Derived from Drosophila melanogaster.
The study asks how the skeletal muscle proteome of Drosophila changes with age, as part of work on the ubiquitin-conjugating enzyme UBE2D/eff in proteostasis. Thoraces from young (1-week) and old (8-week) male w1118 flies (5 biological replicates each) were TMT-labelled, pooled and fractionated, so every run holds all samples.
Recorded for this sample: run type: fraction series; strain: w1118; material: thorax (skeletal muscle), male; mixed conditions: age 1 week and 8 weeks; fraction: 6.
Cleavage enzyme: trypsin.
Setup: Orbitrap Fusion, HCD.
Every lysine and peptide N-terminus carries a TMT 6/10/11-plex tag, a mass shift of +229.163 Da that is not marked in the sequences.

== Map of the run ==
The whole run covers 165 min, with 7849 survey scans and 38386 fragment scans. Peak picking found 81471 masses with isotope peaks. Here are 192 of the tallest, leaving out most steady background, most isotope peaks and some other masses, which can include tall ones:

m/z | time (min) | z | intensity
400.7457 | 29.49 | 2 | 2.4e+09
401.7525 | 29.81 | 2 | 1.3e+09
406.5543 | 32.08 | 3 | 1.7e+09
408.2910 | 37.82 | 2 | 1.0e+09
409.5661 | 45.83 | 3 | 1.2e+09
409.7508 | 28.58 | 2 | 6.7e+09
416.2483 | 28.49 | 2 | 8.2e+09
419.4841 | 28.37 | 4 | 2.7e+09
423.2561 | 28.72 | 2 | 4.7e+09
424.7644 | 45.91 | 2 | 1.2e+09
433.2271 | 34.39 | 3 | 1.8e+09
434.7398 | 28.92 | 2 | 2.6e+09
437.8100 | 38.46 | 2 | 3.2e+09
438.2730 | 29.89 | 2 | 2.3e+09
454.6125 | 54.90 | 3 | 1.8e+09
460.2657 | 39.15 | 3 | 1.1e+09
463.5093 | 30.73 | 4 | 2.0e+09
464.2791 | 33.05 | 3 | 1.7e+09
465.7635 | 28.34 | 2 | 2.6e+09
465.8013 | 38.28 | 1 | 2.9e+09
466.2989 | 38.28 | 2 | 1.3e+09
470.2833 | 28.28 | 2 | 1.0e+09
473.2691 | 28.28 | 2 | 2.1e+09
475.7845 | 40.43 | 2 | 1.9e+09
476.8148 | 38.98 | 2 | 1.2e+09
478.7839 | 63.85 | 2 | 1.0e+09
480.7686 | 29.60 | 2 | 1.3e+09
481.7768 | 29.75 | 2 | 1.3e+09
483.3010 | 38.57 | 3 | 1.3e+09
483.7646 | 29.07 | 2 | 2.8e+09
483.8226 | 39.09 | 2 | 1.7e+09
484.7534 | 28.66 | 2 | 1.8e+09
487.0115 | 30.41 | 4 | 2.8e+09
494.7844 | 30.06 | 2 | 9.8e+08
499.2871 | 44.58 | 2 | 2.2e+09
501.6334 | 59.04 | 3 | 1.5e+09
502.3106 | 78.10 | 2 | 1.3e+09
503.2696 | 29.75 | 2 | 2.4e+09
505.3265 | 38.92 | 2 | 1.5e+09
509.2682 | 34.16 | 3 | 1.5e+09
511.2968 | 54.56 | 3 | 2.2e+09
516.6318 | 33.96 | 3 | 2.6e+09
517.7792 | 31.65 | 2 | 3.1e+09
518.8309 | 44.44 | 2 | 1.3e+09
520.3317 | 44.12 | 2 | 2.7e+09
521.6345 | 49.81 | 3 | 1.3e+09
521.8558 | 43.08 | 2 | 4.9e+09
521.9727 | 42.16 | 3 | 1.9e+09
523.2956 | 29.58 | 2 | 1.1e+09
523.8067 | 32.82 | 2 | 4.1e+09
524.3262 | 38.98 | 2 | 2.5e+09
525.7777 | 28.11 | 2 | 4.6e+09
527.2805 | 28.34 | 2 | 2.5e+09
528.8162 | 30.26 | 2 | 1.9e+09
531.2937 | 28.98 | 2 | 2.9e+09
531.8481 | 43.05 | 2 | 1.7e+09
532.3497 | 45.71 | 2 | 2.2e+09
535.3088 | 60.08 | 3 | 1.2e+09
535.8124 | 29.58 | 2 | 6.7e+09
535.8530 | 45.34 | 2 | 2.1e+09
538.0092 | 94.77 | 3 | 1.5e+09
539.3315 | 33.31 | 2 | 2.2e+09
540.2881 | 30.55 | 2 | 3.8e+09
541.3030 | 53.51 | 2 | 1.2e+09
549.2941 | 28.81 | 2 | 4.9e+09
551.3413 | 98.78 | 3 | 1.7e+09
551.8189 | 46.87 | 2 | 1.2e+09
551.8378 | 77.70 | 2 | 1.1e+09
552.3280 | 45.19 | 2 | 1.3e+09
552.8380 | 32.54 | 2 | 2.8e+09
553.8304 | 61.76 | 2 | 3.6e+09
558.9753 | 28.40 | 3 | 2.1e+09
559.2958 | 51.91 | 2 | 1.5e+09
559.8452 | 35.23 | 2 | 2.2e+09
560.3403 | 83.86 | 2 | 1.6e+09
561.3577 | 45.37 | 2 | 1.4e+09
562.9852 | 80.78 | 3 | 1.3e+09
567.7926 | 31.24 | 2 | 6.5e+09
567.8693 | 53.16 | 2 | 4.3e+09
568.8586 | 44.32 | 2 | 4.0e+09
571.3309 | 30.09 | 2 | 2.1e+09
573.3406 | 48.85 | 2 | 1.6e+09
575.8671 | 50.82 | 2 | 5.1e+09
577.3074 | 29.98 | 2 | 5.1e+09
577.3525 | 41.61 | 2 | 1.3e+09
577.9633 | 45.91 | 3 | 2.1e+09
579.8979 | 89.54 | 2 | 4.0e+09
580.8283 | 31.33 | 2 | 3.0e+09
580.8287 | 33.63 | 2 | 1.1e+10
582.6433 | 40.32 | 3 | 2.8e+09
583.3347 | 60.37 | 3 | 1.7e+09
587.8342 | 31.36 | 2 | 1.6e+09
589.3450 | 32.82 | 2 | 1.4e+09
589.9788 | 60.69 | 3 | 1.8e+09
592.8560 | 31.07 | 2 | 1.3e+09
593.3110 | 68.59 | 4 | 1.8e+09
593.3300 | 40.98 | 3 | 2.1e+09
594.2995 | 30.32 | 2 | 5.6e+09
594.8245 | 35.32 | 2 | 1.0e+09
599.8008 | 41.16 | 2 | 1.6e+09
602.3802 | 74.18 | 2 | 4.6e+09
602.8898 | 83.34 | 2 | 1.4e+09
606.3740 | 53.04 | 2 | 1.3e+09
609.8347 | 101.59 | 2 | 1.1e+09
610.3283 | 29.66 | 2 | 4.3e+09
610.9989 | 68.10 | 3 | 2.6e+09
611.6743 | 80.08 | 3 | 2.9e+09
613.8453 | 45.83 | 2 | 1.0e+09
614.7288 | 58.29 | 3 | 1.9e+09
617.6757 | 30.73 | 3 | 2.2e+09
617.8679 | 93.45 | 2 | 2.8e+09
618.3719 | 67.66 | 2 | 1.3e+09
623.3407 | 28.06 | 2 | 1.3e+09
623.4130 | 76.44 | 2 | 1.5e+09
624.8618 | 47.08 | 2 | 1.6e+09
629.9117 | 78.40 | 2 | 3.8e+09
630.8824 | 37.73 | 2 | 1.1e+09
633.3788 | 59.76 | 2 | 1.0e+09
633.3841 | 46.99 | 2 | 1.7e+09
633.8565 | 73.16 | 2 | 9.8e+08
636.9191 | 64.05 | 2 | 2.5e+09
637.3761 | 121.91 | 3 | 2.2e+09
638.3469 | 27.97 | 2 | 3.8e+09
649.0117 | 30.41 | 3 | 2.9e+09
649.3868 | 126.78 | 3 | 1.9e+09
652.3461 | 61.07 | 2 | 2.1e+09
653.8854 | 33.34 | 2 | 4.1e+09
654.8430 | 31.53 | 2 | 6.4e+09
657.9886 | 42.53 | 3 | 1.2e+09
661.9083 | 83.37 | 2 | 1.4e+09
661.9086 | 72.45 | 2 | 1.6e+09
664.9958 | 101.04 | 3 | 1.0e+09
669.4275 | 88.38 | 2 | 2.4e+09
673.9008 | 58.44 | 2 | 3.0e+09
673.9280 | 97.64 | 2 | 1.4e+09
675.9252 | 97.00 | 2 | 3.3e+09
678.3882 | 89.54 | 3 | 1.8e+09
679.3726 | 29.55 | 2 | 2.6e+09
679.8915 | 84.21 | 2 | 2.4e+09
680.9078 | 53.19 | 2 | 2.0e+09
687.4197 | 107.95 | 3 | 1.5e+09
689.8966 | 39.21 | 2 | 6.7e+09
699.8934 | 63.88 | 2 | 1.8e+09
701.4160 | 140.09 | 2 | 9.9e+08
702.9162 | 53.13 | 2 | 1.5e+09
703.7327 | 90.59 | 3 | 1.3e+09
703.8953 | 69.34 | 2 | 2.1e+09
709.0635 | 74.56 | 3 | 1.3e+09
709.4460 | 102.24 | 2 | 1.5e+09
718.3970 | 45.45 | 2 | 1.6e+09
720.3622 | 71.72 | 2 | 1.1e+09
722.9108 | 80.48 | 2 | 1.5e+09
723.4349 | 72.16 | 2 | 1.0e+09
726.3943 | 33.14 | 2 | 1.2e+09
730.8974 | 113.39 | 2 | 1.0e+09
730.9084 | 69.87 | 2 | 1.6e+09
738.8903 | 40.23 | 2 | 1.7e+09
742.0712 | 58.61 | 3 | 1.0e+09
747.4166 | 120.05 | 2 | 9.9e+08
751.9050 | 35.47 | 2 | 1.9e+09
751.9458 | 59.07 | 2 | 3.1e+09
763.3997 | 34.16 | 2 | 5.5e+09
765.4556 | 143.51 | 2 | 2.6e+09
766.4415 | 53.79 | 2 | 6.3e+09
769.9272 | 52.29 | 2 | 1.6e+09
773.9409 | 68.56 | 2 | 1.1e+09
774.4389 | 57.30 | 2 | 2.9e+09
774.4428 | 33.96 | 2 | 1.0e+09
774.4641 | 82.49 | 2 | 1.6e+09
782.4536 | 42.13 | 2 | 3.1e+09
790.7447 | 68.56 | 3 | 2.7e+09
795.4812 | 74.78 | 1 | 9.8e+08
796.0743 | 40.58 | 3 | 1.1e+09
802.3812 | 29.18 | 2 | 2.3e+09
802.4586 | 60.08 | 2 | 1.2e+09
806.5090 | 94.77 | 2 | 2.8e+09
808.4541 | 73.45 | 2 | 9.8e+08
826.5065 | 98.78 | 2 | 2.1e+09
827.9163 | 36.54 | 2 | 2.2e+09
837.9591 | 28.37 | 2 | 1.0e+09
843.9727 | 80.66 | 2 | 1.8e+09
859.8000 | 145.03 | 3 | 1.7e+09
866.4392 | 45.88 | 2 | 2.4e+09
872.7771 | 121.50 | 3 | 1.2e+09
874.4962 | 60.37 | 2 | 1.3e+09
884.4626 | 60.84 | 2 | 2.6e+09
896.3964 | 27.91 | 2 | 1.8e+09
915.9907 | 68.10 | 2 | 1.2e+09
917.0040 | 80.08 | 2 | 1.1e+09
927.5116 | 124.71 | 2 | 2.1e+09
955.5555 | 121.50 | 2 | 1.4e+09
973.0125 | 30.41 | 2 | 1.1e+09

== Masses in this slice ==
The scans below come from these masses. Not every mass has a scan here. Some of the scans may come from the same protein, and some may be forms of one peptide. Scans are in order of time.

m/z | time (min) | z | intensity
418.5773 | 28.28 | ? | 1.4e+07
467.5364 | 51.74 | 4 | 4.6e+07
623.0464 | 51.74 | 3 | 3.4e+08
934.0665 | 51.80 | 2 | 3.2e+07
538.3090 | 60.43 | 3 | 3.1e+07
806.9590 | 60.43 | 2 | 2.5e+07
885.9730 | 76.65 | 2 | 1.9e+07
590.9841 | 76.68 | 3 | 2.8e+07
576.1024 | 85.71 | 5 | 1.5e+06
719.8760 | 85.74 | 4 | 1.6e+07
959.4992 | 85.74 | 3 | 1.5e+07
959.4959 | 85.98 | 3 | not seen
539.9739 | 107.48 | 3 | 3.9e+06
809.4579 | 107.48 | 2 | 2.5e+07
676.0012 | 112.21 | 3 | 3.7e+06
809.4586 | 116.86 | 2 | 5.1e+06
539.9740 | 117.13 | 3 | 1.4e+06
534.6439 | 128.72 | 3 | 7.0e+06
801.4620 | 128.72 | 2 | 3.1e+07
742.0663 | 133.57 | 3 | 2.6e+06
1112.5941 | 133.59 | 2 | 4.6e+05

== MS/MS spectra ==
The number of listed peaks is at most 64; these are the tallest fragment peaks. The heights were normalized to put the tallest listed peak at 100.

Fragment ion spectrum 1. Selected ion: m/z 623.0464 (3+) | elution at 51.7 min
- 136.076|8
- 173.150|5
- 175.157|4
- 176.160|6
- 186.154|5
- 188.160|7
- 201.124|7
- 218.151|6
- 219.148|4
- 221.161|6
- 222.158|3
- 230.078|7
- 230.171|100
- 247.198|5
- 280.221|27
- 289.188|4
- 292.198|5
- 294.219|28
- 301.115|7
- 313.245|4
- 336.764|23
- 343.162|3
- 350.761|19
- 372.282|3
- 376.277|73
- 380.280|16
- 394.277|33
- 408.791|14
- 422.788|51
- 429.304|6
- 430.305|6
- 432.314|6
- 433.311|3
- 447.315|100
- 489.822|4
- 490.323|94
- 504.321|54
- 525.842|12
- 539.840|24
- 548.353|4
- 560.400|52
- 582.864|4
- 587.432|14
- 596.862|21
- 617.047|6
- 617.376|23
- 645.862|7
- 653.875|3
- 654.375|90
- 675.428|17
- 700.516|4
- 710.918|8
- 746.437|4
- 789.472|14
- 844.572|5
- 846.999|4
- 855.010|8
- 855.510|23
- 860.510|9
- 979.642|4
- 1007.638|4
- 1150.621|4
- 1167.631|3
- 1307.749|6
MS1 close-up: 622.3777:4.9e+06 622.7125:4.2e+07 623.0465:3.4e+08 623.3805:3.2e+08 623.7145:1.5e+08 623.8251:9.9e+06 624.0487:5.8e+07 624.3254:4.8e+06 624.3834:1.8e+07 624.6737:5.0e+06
Proposed peptide: KLSGYANDLAK
ID confidence: confident, 99%
Runners-up: none found
From: Ferritin light chain (Fer2LCH, Q9VA83)
Fragment matches: 136.076 = immonium Y, 201.124 = internal LS, 230.078 = internal ND, 230.171 = tag ion, 294.219 = b1++, 301.115 = internal AND, 343.162 = internal NDL, 350.761 = b2++, 376.277 = y1, 394.277 = b3++, 422.788 = b4++, 429.304 = y2-H2O, 447.315 = y2, 504.321 = b5++, 539.840 = b6++, 560.400 = y3, 587.432 = b1, 596.862 = b7++, 617.047 = precursor-H2O+++, 617.376 = precursor-NH3+++, 645.862 = b8-NH3++, 654.375 = b8++, 675.428 = y4, 700.516 = b2, 710.918 = b9++, 746.437 = b10++, 789.472 = y5, 844.572 = b4, 860.510 = y6, 979.642 = a5, 1007.638 = b5, 1167.631 = y9, 1307.749 = b8

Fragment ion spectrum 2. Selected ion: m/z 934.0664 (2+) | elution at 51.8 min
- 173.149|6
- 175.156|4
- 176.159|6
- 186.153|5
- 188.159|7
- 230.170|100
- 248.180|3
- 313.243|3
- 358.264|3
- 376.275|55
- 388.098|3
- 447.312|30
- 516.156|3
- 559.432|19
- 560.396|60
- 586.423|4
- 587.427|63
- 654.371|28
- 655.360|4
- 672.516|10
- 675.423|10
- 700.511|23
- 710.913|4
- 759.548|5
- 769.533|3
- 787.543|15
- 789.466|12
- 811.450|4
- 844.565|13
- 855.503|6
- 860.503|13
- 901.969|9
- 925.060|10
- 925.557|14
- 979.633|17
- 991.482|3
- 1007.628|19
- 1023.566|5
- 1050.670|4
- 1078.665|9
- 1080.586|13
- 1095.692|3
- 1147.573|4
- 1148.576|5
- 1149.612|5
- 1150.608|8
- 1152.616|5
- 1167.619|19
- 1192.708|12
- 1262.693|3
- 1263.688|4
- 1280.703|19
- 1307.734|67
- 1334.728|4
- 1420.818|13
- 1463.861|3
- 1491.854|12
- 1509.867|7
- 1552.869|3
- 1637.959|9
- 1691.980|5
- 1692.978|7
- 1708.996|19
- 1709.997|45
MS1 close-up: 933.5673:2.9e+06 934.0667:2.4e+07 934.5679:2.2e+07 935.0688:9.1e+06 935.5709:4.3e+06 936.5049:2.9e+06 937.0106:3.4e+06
Same neutral mass as scan 1, in a different charge state and at about the same time. Recurring here: that scan's b9++, y1, y2, y3, y4, y5, y6 and y9.
Proposed peptide: KLSGYANDLAK
ID confidence: confident, 99%
Runners-up: none found
From: Ferritin light chain (Fer2LCH, Q9VA83)
Fragment matches: 230.170 = tag ion, 358.264 = y1-H2O, 376.275 = y1, 447.312 = y2, 559.432 = a1, 560.396 = y3, 587.427 = b1, 654.371 = b8++, 672.516 = a2, 675.423 = y4, 700.511 = b2, 710.913 = b9++, 759.548 = a3, 769.533 = b3-H2O, 787.543 = b3, 789.466 = y5, 844.565 = b4, 860.503 = y6, 925.060 = precursor-H2O++, 925.557 = precursor-NH3++, 979.633 = a5, 1007.628 = b5, 1023.566 = y7, 1050.670 = a6, 1078.665 = b6, 1080.586 = y8, 1149.612 = y9-H2O, 1167.619 = y9, 1192.708 = b7, 1262.693 = y10-H2O, 1263.688 = y10-NH3, 1280.703 = y10, 1307.734 = b8, 1420.818 = b9, 1463.861 = a10, 1491.854 = b10

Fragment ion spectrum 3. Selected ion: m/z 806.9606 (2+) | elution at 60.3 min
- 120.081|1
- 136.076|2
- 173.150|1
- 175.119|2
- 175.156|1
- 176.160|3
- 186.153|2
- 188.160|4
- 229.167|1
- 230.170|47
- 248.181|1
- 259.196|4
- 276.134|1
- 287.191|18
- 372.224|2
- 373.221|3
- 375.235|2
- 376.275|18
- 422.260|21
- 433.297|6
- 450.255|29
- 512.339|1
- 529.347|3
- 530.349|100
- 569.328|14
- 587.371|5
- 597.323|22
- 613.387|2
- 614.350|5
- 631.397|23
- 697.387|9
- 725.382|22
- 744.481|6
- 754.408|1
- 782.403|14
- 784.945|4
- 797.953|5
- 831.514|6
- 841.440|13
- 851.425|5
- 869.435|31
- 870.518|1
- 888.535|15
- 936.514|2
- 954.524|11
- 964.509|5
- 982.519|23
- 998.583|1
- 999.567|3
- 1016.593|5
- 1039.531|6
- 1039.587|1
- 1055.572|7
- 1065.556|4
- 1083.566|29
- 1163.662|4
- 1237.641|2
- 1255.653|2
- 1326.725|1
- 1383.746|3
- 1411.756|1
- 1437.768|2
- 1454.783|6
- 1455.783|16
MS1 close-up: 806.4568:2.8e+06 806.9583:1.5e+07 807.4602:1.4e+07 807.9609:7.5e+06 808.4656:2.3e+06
Proposed peptide: GYFQGSLTPGK
ID confidence: confident, 99%
Runners-up: none found
From: RE03883p (Dmel\CG13321, Q7JZZ3)
Fragment matches: 120.081 = immonium F, 136.076 = immonium Y, 230.170 = tag ion, 259.196 = a1, 276.134 = internal FQ, 287.191 = b1, 376.275 = y1, 422.260 = a2, 433.297 = y2, 450.255 = b2, 512.339 = y3-H2O, 530.349 = y3, 569.328 = a3, 597.323 = b3, 613.387 = y4-H2O, 631.397 = y4, 697.387 = a4, 725.382 = b4, 744.481 = y5, 754.408 = a5, 782.403 = b5, 797.953 = precursor-H2O++, 831.514 = y6, 841.440 = a6, 851.425 = b6-H2O, 869.435 = b6, 870.518 = y7-H2O, 888.535 = y7, 954.524 = a7, 964.509 = b7-H2O, 982.519 = b7, 998.583 = y8-H2O, 999.567 = y8-NH3, 1016.593 = y8, 1055.572 = a8, 1065.556 = b8-H2O, 1083.566 = b8, 1163.662 = y9, 1237.641 = b10, 1326.725 = y10

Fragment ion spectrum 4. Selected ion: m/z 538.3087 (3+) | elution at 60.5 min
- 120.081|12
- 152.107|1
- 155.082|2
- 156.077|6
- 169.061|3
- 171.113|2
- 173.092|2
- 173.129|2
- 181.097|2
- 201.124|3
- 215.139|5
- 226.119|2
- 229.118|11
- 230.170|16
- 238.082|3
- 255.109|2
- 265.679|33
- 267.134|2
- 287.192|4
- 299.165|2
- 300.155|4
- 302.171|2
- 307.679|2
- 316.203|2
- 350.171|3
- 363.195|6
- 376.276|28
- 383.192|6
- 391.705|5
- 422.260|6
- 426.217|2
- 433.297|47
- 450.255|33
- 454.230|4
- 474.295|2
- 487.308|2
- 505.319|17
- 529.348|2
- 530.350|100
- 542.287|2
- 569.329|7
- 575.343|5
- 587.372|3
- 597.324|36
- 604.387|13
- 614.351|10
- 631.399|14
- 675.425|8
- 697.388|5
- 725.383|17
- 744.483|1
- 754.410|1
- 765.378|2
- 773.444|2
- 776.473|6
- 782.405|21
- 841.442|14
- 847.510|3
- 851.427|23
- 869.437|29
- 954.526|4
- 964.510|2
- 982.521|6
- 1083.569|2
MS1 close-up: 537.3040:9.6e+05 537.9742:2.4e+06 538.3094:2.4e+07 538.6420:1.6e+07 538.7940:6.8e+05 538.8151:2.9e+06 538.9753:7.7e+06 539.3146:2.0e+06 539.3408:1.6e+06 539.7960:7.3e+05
The same neutral mass as scan 3, in a different charge state and at about the same time. Recurring here: that scan's b6, b7, b8, y1, y2, y3, y4 and y5.
Proposed peptide: GYFQGSLTPGK
ID confidence: confident, 99%
Runners-up: none found
From: RE03883p (Dmel\CG13321, Q7JZZ3)
Fragment matches: 120.081 = immonium F, 155.082 = internal PG, 173.129 = internal SL-CO, 201.124 = internal SL, 215.139 = internal LT, 230.170 = tag ion, 265.679 = y3++, 287.192 = b1, 302.171 = internal SLT, 316.203 = y4++, 376.276 = y1, 422.260 = a2, 433.297 = y2, 450.255 = b2, 530.350 = y3, 569.329 = a3, 597.324 = b3, 631.399 = y4, 697.388 = a4, 725.383 = b4, 744.483 = y5, 754.410 = a5, 765.378 = b5-NH3, 782.405 = b5, 841.442 = a6, 851.427 = b6-H2O, 869.437 = b6, 954.526 = a7, 964.510 = b7-H2O, 982.521 = b7, 1083.569 = b8

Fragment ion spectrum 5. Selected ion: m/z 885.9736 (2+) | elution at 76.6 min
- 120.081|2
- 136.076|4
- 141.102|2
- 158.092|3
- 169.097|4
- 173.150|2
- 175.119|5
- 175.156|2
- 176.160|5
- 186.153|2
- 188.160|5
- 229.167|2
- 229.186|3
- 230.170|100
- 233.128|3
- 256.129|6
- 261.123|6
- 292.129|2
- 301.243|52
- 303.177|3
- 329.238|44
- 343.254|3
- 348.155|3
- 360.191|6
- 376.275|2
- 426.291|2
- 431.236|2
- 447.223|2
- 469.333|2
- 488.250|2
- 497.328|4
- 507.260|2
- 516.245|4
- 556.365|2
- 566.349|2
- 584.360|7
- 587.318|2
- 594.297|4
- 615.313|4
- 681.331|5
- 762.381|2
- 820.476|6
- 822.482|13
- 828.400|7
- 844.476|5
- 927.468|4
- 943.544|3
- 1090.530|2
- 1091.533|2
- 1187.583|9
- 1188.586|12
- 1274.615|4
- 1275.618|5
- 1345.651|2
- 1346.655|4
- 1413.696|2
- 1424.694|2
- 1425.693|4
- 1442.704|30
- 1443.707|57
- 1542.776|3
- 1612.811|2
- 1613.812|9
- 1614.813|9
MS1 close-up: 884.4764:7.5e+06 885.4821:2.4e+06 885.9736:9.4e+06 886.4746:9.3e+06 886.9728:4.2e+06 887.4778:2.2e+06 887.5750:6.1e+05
Proposed peptide: VPASPYVFSYQAGR
ID confidence: confident, 99%
Runners-up: none found
From: Cuticular protein 57A, isoform A (Cpr57A, Q7K5J8)
Fragment matches: 120.081 = immonium F, 136.076 = immonium Y, 141.102 = internal PA-CO, 158.092 = y1-NH3, 169.097 = internal PA, 175.119 = y1, 230.170 = tag ion, 233.128 = internal PY-CO, 256.129 = internal PAS, 261.123 = internal PY, 292.129 = internal YQ, 301.243 = a1, 303.177 = y3, 329.238 = b1, 348.155 = internal SPY, 360.191 = internal PYV, 426.291 = b2, 431.236 = y4, 447.223 = internal SPYV, 469.333 = a3, 497.328 = b3, 507.260 = internal PYVF, 516.245 = internal PASPY, 556.365 = a4, 566.349 = b4-H2O, 584.360 = b4, 594.297 = y5, 615.313 = internal PASPYV, 681.331 = y6, 828.400 = y7, 844.476 = b6, 927.468 = y8, 943.544 = b7, 1090.530 = y9, 1091.533 = y9 isotope, 1187.583 = y10, 1188.586 = y10 isotope, 1274.615 = y11, 1275.618 = y11 isotope, 1345.651 = y12, 1424.694 = y13-H2O, 1442.704 = y13

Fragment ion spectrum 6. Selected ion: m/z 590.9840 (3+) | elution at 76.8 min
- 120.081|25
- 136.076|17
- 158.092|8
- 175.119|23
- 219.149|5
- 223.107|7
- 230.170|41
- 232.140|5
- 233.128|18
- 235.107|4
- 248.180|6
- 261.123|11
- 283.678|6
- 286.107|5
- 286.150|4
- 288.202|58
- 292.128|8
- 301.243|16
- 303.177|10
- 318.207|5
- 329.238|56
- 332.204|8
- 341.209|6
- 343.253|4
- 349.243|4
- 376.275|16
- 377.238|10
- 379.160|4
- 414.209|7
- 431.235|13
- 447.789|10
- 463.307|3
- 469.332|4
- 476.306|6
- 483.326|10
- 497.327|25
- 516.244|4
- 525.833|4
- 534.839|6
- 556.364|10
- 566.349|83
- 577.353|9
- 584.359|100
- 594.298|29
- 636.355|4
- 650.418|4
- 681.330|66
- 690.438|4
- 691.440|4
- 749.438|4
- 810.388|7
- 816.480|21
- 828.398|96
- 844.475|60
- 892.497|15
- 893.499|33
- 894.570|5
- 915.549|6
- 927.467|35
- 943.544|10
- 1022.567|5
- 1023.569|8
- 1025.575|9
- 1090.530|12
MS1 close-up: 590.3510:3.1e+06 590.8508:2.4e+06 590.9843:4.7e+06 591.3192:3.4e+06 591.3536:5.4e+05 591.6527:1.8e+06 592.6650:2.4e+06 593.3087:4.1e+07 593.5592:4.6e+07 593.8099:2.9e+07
Same neutral mass as scan 5, at another charge and at about the same time. Shared peaks include that scan's y1, y3, y4, y5, y6, y7, y8 and y9.
Proposed peptide: VPASPYVFSYQAGR
ID confidence: confident, 99%
Runners-up: none found
From: Cuticular protein 57A, isoform A (Cpr57A, Q7K5J8)
Fragment matches: 120.081 = immonium F, 136.076 = immonium Y, 158.092 = y1-NH3, 175.119 = y1, 230.170 = tag ion, 232.140 = y2, 233.128 = internal PY-CO, 235.107 = internal FS, 261.123 = internal PY, 286.150 = y3-NH3, 292.128 = internal YQ, 301.243 = a1, 303.177 = y3, 329.238 = b1, 379.160 = internal SYQ, 414.209 = y4-NH3, 431.235 = y4, 469.332 = a3, 497.327 = b3, 516.244 = internal PASPY, 556.364 = a4, 566.349 = b4-H2O, 584.359 = b4, 594.298 = y5, 681.330 = y6, 810.388 = y7-H2O, 816.480 = a6, 828.398 = y7, 844.475 = b6, 915.549 = a7, 927.467 = y8, 943.544 = b7, 1090.530 = y9

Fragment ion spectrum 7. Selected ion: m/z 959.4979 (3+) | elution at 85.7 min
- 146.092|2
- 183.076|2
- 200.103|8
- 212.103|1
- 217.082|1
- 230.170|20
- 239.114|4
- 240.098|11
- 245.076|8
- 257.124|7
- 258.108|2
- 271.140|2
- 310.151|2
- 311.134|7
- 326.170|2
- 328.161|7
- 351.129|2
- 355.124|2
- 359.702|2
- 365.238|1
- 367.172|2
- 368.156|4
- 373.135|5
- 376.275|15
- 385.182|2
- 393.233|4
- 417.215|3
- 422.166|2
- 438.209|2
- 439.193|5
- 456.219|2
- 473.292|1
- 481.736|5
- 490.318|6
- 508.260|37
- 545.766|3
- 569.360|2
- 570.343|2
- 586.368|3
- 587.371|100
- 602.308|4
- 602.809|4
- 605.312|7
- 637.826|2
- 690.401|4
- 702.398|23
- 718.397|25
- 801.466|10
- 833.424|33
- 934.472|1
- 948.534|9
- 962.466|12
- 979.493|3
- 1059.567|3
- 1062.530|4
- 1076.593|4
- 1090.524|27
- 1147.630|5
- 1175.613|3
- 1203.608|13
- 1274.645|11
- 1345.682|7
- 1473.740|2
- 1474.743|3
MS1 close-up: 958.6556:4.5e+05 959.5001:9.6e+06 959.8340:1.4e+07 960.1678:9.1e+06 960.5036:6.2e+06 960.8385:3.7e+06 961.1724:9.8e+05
Proposed peptide: YDPIDEQLAAQQQAQFVDPNK
ID confidence: confident, 99%
Runners-up: none found
From: RE22711p (jef, Q8SX39)
Fragment matches: 200.103 = internal AQ, 212.103 = internal PN, 217.082 = internal DE-CO, 230.170 = tag ion, 240.098 = internal EQ-H2O, 245.076 = internal DE, 257.124 = internal QQ, 258.108 = internal EQ, 271.140 = internal AAQ, 326.170 = internal DPI, 328.161 = internal AQQ, 355.124 = internal DEQ-H2O, 365.238 = a1, 373.135 = internal DEQ, 376.275 = y1, 385.182 = internal QQQ, 393.233 = b1, 456.219 = internal AQQQ, 473.292 = y2-NH3, 490.318 = y2, 508.260 = b2, 569.360 = y3-H2O, 570.343 = y3-NH3, 587.371 = y3, 605.312 = b3, 690.401 = a4, 702.398 = y4, 718.397 = b4, 801.466 = y5, 833.424 = b5, 934.472 = a6, 948.534 = y6, 962.466 = b6, 1059.567 = y7-NH3, 1062.530 = a7, 1076.593 = y7, 1090.524 = b7, 1147.630 = y8, 1175.613 = a8, 1203.608 = b8, 1274.645 = b9, 1345.682 = b10, 1473.740 = b11, 1474.743 = b11 isotope

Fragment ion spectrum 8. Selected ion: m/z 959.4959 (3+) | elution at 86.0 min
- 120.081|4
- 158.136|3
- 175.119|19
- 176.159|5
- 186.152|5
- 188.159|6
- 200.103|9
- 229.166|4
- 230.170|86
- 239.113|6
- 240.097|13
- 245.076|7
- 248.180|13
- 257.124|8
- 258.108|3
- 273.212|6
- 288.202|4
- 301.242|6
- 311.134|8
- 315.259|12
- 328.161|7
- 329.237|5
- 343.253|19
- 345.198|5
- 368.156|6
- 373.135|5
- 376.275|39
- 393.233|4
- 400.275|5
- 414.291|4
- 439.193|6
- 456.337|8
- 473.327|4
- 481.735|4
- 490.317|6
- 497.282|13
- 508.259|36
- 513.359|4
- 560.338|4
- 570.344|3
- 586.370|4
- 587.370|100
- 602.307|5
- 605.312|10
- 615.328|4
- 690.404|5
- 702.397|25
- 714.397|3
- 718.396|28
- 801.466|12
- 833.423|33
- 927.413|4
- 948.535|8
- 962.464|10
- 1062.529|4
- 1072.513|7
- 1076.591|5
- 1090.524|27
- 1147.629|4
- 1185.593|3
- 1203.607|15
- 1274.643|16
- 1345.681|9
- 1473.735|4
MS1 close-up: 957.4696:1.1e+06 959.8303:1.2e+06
The same precursor as scan 7 and at about the same time. Recurring here: that scan's y1, y2, y3, y4, y5, y6, y7 and y8.
Proposed peptide: YDPIDEQLAAQQQAQFVDPNK
ID confidence: confident, 99%
Runners-up: none found
From: RE22711p (jef, Q8SX39)
Fragment matches: 120.081 = immonium F, 200.103 = internal AQ, 230.170 = tag ion, 240.097 = internal EQ-H2O, 245.076 = internal DE, 257.124 = internal QQ, 258.108 = internal EQ, 328.161 = internal AQQ, 373.135 = internal DEQ, 376.275 = y1, 393.233 = b1, 490.317 = y2, 508.259 = b2, 570.344 = y3-NH3, 587.370 = y3, 605.312 = b3, 690.404 = a4, 702.397 = y4, 718.396 = b4, 801.466 = y5, 833.423 = b5, 948.535 = y6, 962.464 = b6, 1062.529 = a7, 1072.513 = b7-H2O, 1076.591 = y7, 1090.524 = b7, 1147.629 = y8, 1185.593 = b8-H2O, 1203.607 = b8, 1274.643 = b9, 1345.681 = b10, 1473.735 = b11

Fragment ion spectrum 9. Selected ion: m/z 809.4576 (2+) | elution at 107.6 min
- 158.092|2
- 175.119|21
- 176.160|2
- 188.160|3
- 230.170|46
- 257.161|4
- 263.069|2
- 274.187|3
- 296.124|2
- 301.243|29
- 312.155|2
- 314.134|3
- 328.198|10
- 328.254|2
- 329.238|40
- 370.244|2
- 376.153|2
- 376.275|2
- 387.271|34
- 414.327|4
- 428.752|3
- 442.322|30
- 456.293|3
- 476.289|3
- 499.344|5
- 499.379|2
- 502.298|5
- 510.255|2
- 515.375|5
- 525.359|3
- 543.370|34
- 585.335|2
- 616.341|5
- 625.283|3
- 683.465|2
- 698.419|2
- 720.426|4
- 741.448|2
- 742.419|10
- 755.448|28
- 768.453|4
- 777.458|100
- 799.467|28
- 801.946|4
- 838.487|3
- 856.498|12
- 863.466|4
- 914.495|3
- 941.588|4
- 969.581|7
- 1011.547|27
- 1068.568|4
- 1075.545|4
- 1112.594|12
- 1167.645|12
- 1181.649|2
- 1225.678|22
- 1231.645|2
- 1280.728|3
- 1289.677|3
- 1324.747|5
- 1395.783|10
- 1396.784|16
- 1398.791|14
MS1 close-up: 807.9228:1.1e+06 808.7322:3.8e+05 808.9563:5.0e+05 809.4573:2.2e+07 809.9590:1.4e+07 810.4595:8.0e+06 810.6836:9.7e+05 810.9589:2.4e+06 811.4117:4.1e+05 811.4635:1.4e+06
Proposed peptide: VLTPDTLM[+15.9949]DLVR
ID confidence: confident, 99%
Runners-up: none found
From: Amino acid transporter (Eaat1, A0A6H2EJK0)
Fragment matches: 158.092 = y1-NH3, 175.119 = y1, 230.170 = tag ion, 257.161 = y2-NH3, 263.069 = internal M[+15.9949]D, 274.187 = y2, 296.124 = internal TPD-H2O, 301.243 = a1, 314.134 = internal TPD, 329.238 = b1, 370.244 = y3-NH3, 376.153 = internal LM[+15.9949]D, 387.271 = y3, 414.327 = a2, 442.322 = b2, 502.298 = y4, 515.375 = a3, 525.359 = b3-H2O, 543.370 = b3, 585.335 = y5-CH4SO, 698.419 = y6-CH4SO, 755.448 = b5, 777.458 = precursor-CH4SO++, 799.467 = y7-CH4SO, 838.487 = b6-H2O, 856.498 = b6, 863.466 = y7, 914.495 = y8-CH4SO, 941.588 = a7, 969.581 = b7, 1011.547 = y9-CH4SO, 1075.545 = y9, 1112.594 = y10-CH4SO, 1167.645 = b9-CH4SO, 1225.678 = y11-CH4SO, 1231.645 = b9, 1280.728 = b10-CH4SO, 1289.677 = y11

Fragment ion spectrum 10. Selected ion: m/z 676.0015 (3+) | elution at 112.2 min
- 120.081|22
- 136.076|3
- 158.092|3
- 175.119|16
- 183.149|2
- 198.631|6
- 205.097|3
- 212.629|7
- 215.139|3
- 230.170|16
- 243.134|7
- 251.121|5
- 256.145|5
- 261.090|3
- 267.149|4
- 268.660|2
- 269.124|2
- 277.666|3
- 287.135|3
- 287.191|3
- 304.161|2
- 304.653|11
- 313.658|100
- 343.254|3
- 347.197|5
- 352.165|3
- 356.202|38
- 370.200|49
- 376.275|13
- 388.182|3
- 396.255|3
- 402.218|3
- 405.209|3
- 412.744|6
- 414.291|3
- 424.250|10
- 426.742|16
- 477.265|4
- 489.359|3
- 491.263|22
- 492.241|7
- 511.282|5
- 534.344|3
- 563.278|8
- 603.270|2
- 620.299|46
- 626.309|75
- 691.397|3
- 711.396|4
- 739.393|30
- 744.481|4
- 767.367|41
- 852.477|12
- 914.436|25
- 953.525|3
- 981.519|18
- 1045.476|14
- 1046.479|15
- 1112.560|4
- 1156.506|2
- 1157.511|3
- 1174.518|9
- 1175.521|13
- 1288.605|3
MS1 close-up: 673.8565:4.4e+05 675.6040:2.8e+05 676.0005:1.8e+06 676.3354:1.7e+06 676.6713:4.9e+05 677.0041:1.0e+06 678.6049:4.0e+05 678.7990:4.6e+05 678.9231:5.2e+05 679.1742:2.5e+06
Proposed peptide: GHSDILEMFFGASTER
ID confidence: confident, 99%
Runners-up: none found
From: RE22711p (jef, Q8SX39)
Fragment matches: 120.081 = immonium F, 158.092 = y1-NH3, 175.119 = y1, 205.097 = internal FG, 212.629 = b2++, 215.139 = internal LE-CO, 230.170 = tag ion, 243.134 = internal LE, 256.145 = b3++, 261.090 = internal EM, 287.135 = y2-NH3, 287.191 = b1, 304.161 = y2, 304.653 = b4-H2O++, 313.658 = b4++, 352.165 = internal FFG, 370.200 = b5++, 388.182 = y3-NH3, 396.255 = a2, 405.209 = y3, 424.250 = b2, 426.742 = b6++, 491.263 = b7++, 492.241 = y4, 511.282 = b3, 563.278 = y5, 603.270 = y6-NH3, 620.299 = y6, 626.309 = b4, 711.396 = a5, 739.393 = b5, 767.367 = y7, 852.477 = b6, 914.436 = y8, 953.525 = a7, 981.519 = b7, 1045.476 = y9, 1046.479 = y9 isotope, 1112.560 = b8, 1156.506 = y10-H2O, 1157.511 = y10-H2O isotope, 1174.518 = y10, 1175.521 = y10 isotope

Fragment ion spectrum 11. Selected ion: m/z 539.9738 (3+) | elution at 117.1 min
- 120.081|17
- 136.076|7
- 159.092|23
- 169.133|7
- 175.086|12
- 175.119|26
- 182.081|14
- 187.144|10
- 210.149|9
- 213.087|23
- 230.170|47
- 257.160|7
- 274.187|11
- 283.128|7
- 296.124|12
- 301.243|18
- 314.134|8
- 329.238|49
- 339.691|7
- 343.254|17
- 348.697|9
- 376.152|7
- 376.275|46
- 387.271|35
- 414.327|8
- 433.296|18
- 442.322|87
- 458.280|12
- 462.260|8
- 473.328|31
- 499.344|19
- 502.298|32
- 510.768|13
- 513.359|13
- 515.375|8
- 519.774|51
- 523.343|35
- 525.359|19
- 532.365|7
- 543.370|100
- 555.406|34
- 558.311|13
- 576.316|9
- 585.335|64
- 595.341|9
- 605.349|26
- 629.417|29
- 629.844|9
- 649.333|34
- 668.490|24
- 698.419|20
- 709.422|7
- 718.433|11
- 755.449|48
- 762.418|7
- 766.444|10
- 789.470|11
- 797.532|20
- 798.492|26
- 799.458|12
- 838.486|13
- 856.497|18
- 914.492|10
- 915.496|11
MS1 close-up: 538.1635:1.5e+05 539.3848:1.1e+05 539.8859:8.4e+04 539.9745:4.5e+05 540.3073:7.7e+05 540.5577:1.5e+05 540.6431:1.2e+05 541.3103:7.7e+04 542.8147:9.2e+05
The same neutral mass as scan 9, at another charge, but 10 min later. Shared peaks include that scan's b2, b3, b5, b6, y1, y2, y3 and y4.
Proposed peptide: VLTPDTLM[+15.9949]DLVR
ID confidence: confident, 99%
Runners-up: none found
From: Amino acid transporter (Eaat1, A0A6H2EJK0)
Fragment matches: 175.119 = y1, 230.170 = tag ion, 257.160 = y2-NH3, 274.187 = y2, 296.124 = internal TPD-H2O, 301.243 = a1, 314.134 = internal TPD, 329.238 = b1, 376.152 = internal LM[+15.9949]D, 387.271 = y3, 414.327 = a2, 442.322 = b2, 502.298 = y4, 515.375 = a3, 525.359 = b3-H2O, 543.370 = b3, 585.335 = y5-CH4SO, 649.333 = y5, 698.419 = y6-CH4SO, 755.449 = b5, 762.418 = y6, 838.486 = b6-H2O, 856.497 = b6, 914.492 = y8-CH4SO, 915.496 = y8-CH4SO isotope

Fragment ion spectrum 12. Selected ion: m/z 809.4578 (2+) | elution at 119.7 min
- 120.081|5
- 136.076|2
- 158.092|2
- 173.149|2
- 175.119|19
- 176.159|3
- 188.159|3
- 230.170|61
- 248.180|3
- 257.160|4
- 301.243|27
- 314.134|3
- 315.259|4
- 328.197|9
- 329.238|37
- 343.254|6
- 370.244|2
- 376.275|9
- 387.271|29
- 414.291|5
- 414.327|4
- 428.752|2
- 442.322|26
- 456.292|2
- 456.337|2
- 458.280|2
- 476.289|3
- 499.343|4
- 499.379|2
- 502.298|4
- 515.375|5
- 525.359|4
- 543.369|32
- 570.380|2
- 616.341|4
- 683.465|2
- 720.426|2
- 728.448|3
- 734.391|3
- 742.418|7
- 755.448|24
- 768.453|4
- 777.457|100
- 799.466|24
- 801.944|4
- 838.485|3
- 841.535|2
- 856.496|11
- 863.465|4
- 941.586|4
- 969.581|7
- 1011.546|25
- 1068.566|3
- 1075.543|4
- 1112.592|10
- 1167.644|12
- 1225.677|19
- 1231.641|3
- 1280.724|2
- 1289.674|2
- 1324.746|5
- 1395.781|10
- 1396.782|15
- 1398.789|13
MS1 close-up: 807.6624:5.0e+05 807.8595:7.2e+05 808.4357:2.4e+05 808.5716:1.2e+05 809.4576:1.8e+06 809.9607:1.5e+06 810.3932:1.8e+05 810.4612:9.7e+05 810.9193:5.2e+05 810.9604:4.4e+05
Same precursor as scan 9, but 12 min later. Shared peaks include that scan's b7, b9, y1, y3, y4, y7, y9 and y11.
Proposed peptide: VLTPDTLM[+15.9949]DLVR
ID confidence: confident, 99%
Runners-up: none found
From: Amino acid transporter (Eaat1, A0A6H2EJK0)
Fragment matches: 158.092 = y1-NH3, 175.119 = y1, 230.170 = tag ion, 257.160 = y2-NH3, 301.243 = a1, 314.134 = internal TPD, 329.238 = b1, 370.244 = y3-NH3, 387.271 = y3, 414.327 = a2, 442.322 = b2, 502.298 = y4, 515.375 = a3, 525.359 = b3-H2O, 543.369 = b3, 755.448 = b5, 777.457 = precursor-CH4SO++, 799.466 = y7-CH4SO, 838.485 = b6-H2O, 856.496 = b6, 863.465 = y7, 941.586 = a7, 969.581 = b7, 1011.546 = y9-CH4SO, 1075.543 = y9, 1112.592 = y10-CH4SO, 1167.644 = b9-CH4SO, 1225.677 = y11-CH4SO, 1231.641 = b9, 1280.724 = b10-CH4SO, 1289.674 = y11

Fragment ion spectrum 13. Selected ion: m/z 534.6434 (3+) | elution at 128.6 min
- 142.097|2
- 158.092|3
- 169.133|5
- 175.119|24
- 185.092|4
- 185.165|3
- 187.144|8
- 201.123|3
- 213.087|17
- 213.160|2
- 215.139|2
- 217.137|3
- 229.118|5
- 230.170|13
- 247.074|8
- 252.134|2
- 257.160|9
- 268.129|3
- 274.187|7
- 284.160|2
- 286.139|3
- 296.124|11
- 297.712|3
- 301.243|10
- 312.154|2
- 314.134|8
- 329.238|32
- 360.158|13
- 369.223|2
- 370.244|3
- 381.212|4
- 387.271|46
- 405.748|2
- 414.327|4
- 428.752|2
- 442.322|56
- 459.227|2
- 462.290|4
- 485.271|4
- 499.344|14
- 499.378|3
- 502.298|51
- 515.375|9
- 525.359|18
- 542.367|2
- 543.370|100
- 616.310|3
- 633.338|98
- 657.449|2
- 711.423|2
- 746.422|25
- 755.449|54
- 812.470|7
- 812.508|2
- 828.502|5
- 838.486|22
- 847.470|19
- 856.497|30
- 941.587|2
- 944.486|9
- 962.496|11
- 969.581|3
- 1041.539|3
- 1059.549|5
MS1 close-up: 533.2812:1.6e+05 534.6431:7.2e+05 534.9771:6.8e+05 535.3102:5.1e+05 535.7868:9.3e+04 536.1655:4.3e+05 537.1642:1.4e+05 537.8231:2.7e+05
Compared with scan 11, the neutral mass is about 15.99 Da lighter. Shared peaks include scan 11's b2, b3, b5, b6, y1, y2, y3 and y4. Shifted by that mass: that scan's y5 to 633.338, y6 to 746.422.
Proposed peptide: VLTPDTLMDLVR
ID confidence: confident, 99%
Runners-up: none found
From: Amino acid transporter (Eaat1, A0A6H2EJK0)
Fragment matches: 158.092 = y1-NH3, 175.119 = y1, 185.092 = internal PD-CO, 185.165 = internal LV-CO, 187.144 = internal LT-CO, 201.123 = internal DL-CO, 213.087 = internal PD, 213.160 = internal LV, 215.139 = internal LT, 229.118 = internal DL, 230.170 = tag ion, 247.074 = internal MD, 257.160 = y2-NH3, 274.187 = y2, 296.124 = internal TPD-H2O, 301.243 = a1, 314.134 = internal TPD, 329.238 = b1, 360.158 = internal LMD, 370.244 = y3-NH3, 387.271 = y3, 414.327 = a2, 442.322 = b2, 459.227 = internal MDLV, 485.271 = y4-NH3, 502.298 = y4, 515.375 = a3, 525.359 = b3-H2O, 543.370 = b3, 616.310 = y5-NH3, 633.338 = y5, 746.422 = y6, 755.449 = b5, 828.502 = a6, 838.486 = b6-H2O, 847.470 = y7, 856.497 = b6, 941.587 = a7, 944.486 = y8-H2O, 962.496 = y8, 969.581 = b7, 1041.539 = y9-H2O, 1059.549 = y9

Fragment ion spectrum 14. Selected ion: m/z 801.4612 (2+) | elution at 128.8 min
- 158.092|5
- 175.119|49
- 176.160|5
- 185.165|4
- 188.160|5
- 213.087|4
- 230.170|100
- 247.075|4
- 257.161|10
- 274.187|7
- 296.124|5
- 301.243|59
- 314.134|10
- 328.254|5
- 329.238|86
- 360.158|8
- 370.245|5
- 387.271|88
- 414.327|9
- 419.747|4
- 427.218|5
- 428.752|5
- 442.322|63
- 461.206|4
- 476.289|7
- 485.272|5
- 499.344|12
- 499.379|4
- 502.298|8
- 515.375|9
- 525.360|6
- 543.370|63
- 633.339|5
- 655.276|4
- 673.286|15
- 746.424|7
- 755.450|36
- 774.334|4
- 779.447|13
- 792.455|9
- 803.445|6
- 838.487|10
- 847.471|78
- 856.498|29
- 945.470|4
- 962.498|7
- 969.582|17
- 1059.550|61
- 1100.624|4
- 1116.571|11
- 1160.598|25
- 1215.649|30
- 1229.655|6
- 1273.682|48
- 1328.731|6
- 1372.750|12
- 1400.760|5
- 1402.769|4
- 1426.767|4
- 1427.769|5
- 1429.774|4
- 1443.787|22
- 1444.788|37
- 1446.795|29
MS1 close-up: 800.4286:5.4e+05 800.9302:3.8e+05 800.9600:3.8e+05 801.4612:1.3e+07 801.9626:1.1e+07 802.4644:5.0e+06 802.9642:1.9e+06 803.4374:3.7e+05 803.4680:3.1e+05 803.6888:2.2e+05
Same neutral mass as scan 13, at another charge and at about the same time. Recurring here: scan 13's y2, y3, y4, y5, y6, y7, y8 and y9.
Proposed peptide: VLTPDTLMDLVR
ID confidence: confident, 99%
Runners-up: none found
From: Amino acid transporter (Eaat1, A0A6H2EJK0)
Fragment matches: 158.092 = y1-NH3, 175.119 = y1, 213.087 = internal PD, 230.170 = tag ion, 247.075 = internal MD, 257.161 = y2-NH3, 274.187 = y2, 296.124 = internal TPD-H2O, 301.243 = a1, 314.134 = internal TPD, 329.238 = b1, 360.158 = internal LMD, 370.245 = y3-NH3, 387.271 = y3, 414.327 = a2, 427.218 = internal LTPD, 442.322 = b2, 461.206 = internal DTLM, 485.272 = y4-NH3, 502.298 = y4, 515.375 = a3, 525.360 = b3-H2O, 543.370 = b3, 633.339 = y5, 673.286 = internal PDTLMD, 746.424 = y6, 755.450 = b5, 792.455 = precursor-H2O++, 838.487 = b6-H2O, 847.471 = y7, 856.498 = b6, 945.470 = y8-NH3, 962.498 = y8, 969.582 = b7, 1059.550 = y9, 1100.624 = b8, 1160.598 = y10, 1215.649 = b9, 1273.682 = y11, 1328.731 = b10

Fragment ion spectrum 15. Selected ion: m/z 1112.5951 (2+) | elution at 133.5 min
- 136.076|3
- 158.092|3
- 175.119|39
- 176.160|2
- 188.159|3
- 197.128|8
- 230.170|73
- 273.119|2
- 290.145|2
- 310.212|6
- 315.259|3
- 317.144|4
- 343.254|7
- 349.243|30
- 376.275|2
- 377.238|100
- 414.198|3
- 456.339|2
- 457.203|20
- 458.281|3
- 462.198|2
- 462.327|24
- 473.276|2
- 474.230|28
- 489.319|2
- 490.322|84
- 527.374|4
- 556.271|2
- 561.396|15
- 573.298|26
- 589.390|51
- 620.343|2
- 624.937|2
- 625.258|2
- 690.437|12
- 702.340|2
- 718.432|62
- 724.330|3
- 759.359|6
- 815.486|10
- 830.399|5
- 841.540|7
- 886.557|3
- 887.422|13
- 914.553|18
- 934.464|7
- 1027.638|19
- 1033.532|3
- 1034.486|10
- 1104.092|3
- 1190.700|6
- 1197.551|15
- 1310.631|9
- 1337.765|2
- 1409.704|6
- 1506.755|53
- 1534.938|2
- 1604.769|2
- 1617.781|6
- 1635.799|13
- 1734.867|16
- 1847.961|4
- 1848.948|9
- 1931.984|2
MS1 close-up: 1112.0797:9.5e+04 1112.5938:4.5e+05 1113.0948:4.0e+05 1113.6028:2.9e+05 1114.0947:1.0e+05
Proposed peptide: FIVEPVIYFGAGEVPSDR
ID confidence: confident, 99%
Runners-up: none found
From: Glutathione S transferase E11, isoform A (GstE11, Q7JVZ8)
Fragment matches: 136.076 = immonium Y, 158.092 = y1-NH3, 175.119 = y1, 197.128 = internal PV, 230.170 = tag ion, 273.119 = y2-NH3, 290.145 = y2, 310.212 = internal PVI, 349.243 = a1, 377.238 = b1, 457.203 = y4-NH3, 462.327 = a2, 473.276 = internal PVIY, 474.230 = y4, 490.322 = b2, 556.271 = y5-NH3, 561.396 = a3, 573.298 = y5, 589.390 = b3, 620.343 = internal PVIYF, 690.437 = a4, 702.340 = y6, 718.432 = b4, 759.359 = y7, 815.486 = b5, 830.399 = y8, 886.557 = a6, 887.422 = y9, 914.553 = b6, 1027.638 = b7, 1034.486 = y10, 1190.700 = b8, 1197.551 = y11, 1310.631 = y12, 1337.765 = b9, 1409.704 = y13, 1506.755 = y14, 1617.781 = y15-H2O, 1635.799 = y15, 1734.867 = y16, 1847.961 = y17

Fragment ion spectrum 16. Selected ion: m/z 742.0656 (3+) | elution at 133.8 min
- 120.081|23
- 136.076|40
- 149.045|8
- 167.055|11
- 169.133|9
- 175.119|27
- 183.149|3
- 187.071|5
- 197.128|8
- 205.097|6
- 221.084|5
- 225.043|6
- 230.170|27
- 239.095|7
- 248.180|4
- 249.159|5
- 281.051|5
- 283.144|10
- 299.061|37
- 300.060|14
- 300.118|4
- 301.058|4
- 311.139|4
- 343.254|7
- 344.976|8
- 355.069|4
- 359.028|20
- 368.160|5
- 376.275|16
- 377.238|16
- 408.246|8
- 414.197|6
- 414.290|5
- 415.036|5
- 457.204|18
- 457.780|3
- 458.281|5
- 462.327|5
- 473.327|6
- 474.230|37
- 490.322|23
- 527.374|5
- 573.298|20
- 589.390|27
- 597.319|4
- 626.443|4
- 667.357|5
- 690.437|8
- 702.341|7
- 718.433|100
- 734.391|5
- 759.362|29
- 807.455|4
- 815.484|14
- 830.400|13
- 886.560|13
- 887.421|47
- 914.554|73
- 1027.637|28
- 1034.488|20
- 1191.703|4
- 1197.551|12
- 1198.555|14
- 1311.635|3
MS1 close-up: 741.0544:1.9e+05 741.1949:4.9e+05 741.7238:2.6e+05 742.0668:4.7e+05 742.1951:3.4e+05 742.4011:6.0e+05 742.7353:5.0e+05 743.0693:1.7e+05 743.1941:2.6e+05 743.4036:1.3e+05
The same neutral mass as scan 15, at another charge and at about the same time. The peaks in common include scan 15's y4, y5, y6, y7, y8, y9, y10 and y11.
Proposed peptide: FIVEPVIYFGAGEVPSDR
ID confidence: confident, 99%
Runners-up: none found
From: Glutathione S transferase E11, isoform A (GstE11, Q7JVZ8)
Fragment matches: 120.081 = immonium F, 136.076 = immonium Y, 169.133 = internal PV-CO, 175.119 = y1, 187.071 = internal GE, 197.128 = internal PV, 205.097 = internal FG, 230.170 = tag ion, 283.144 = internal YF-CO, 300.118 = internal PSD, 311.139 = internal YF, 368.160 = internal YFG, 377.238 = b1, 457.204 = y4-NH3, 462.327 = a2, 474.230 = y4, 490.322 = b2, 573.298 = y5, 589.390 = b3, 690.437 = a4, 702.341 = y6, 718.433 = b4, 759.362 = y7, 815.484 = b5, 830.400 = y8, 886.560 = a6, 887.421 = y9, 914.554 = b6, 1027.637 = b7, 1034.488 = y10, 1197.551 = y11, 1198.555 = y11 isotope

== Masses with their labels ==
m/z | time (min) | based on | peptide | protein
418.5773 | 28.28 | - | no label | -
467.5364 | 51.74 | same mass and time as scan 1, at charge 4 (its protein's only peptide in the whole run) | KLSGYANDLAK | Fer2LCH (rests on one peptide)
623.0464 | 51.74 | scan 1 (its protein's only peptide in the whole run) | KLSGYANDLAK | Fer2LCH (rests on one peptide)
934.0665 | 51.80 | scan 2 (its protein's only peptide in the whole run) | KLSGYANDLAK | Fer2LCH (rests on one peptide)
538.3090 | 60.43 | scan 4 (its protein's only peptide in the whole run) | GYFQGSLTPGK | RE03883p (Q7JZZ3) (rests on one peptide)
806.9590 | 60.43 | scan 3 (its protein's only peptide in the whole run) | GYFQGSLTPGK | RE03883p (Q7JZZ3) (rests on one peptide)
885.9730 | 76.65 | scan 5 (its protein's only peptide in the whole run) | VPASPYVFSYQAGR | Cpr57A (rests on one peptide)
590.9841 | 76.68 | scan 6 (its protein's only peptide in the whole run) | VPASPYVFSYQAGR | Cpr57A (rests on one peptide)
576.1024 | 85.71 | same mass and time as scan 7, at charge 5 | YDPIDEQLAAQQQAQFVDPNK | jef
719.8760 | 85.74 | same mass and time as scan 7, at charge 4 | YDPIDEQLAAQQQAQFVDPNK | jef
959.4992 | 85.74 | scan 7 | YDPIDEQLAAQQQAQFVDPNK | jef
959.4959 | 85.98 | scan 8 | YDPIDEQLAAQQQAQFVDPNK | jef
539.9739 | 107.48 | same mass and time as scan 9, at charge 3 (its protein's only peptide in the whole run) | VLTPDTLM[+15.9949]DLVR | Eaat1 (rests on one peptide)
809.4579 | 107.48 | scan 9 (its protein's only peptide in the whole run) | VLTPDTLM[+15.9949]DLVR | Eaat1 (rests on one peptide)
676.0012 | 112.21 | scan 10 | GHSDILEMFFGASTER | jef
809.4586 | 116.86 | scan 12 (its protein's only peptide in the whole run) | VLTPDTLM[+15.9949]DLVR | Eaat1 (rests on one peptide)
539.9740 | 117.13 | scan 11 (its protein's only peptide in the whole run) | VLTPDTLM[+15.9949]DLVR | Eaat1 (rests on one peptide)
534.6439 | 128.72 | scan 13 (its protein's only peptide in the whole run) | VLTPDTLMDLVR | Eaat1 (rests on one peptide)
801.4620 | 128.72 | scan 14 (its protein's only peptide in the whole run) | VLTPDTLMDLVR | Eaat1 (rests on one peptide)
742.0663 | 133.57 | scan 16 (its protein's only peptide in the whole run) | FIVEPVIYFGAGEVPSDR | GstE11 (rests on one peptide)
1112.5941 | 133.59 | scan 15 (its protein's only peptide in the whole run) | FIVEPVIYFGAGEVPSDR | GstE11 (rests on one peptide)

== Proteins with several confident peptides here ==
- Scans 7, 8 and 10: 2 peptides of RE22711p (jef, Q8SX39). These scans cover residues 96-111 and 410-430 of its 762 residues.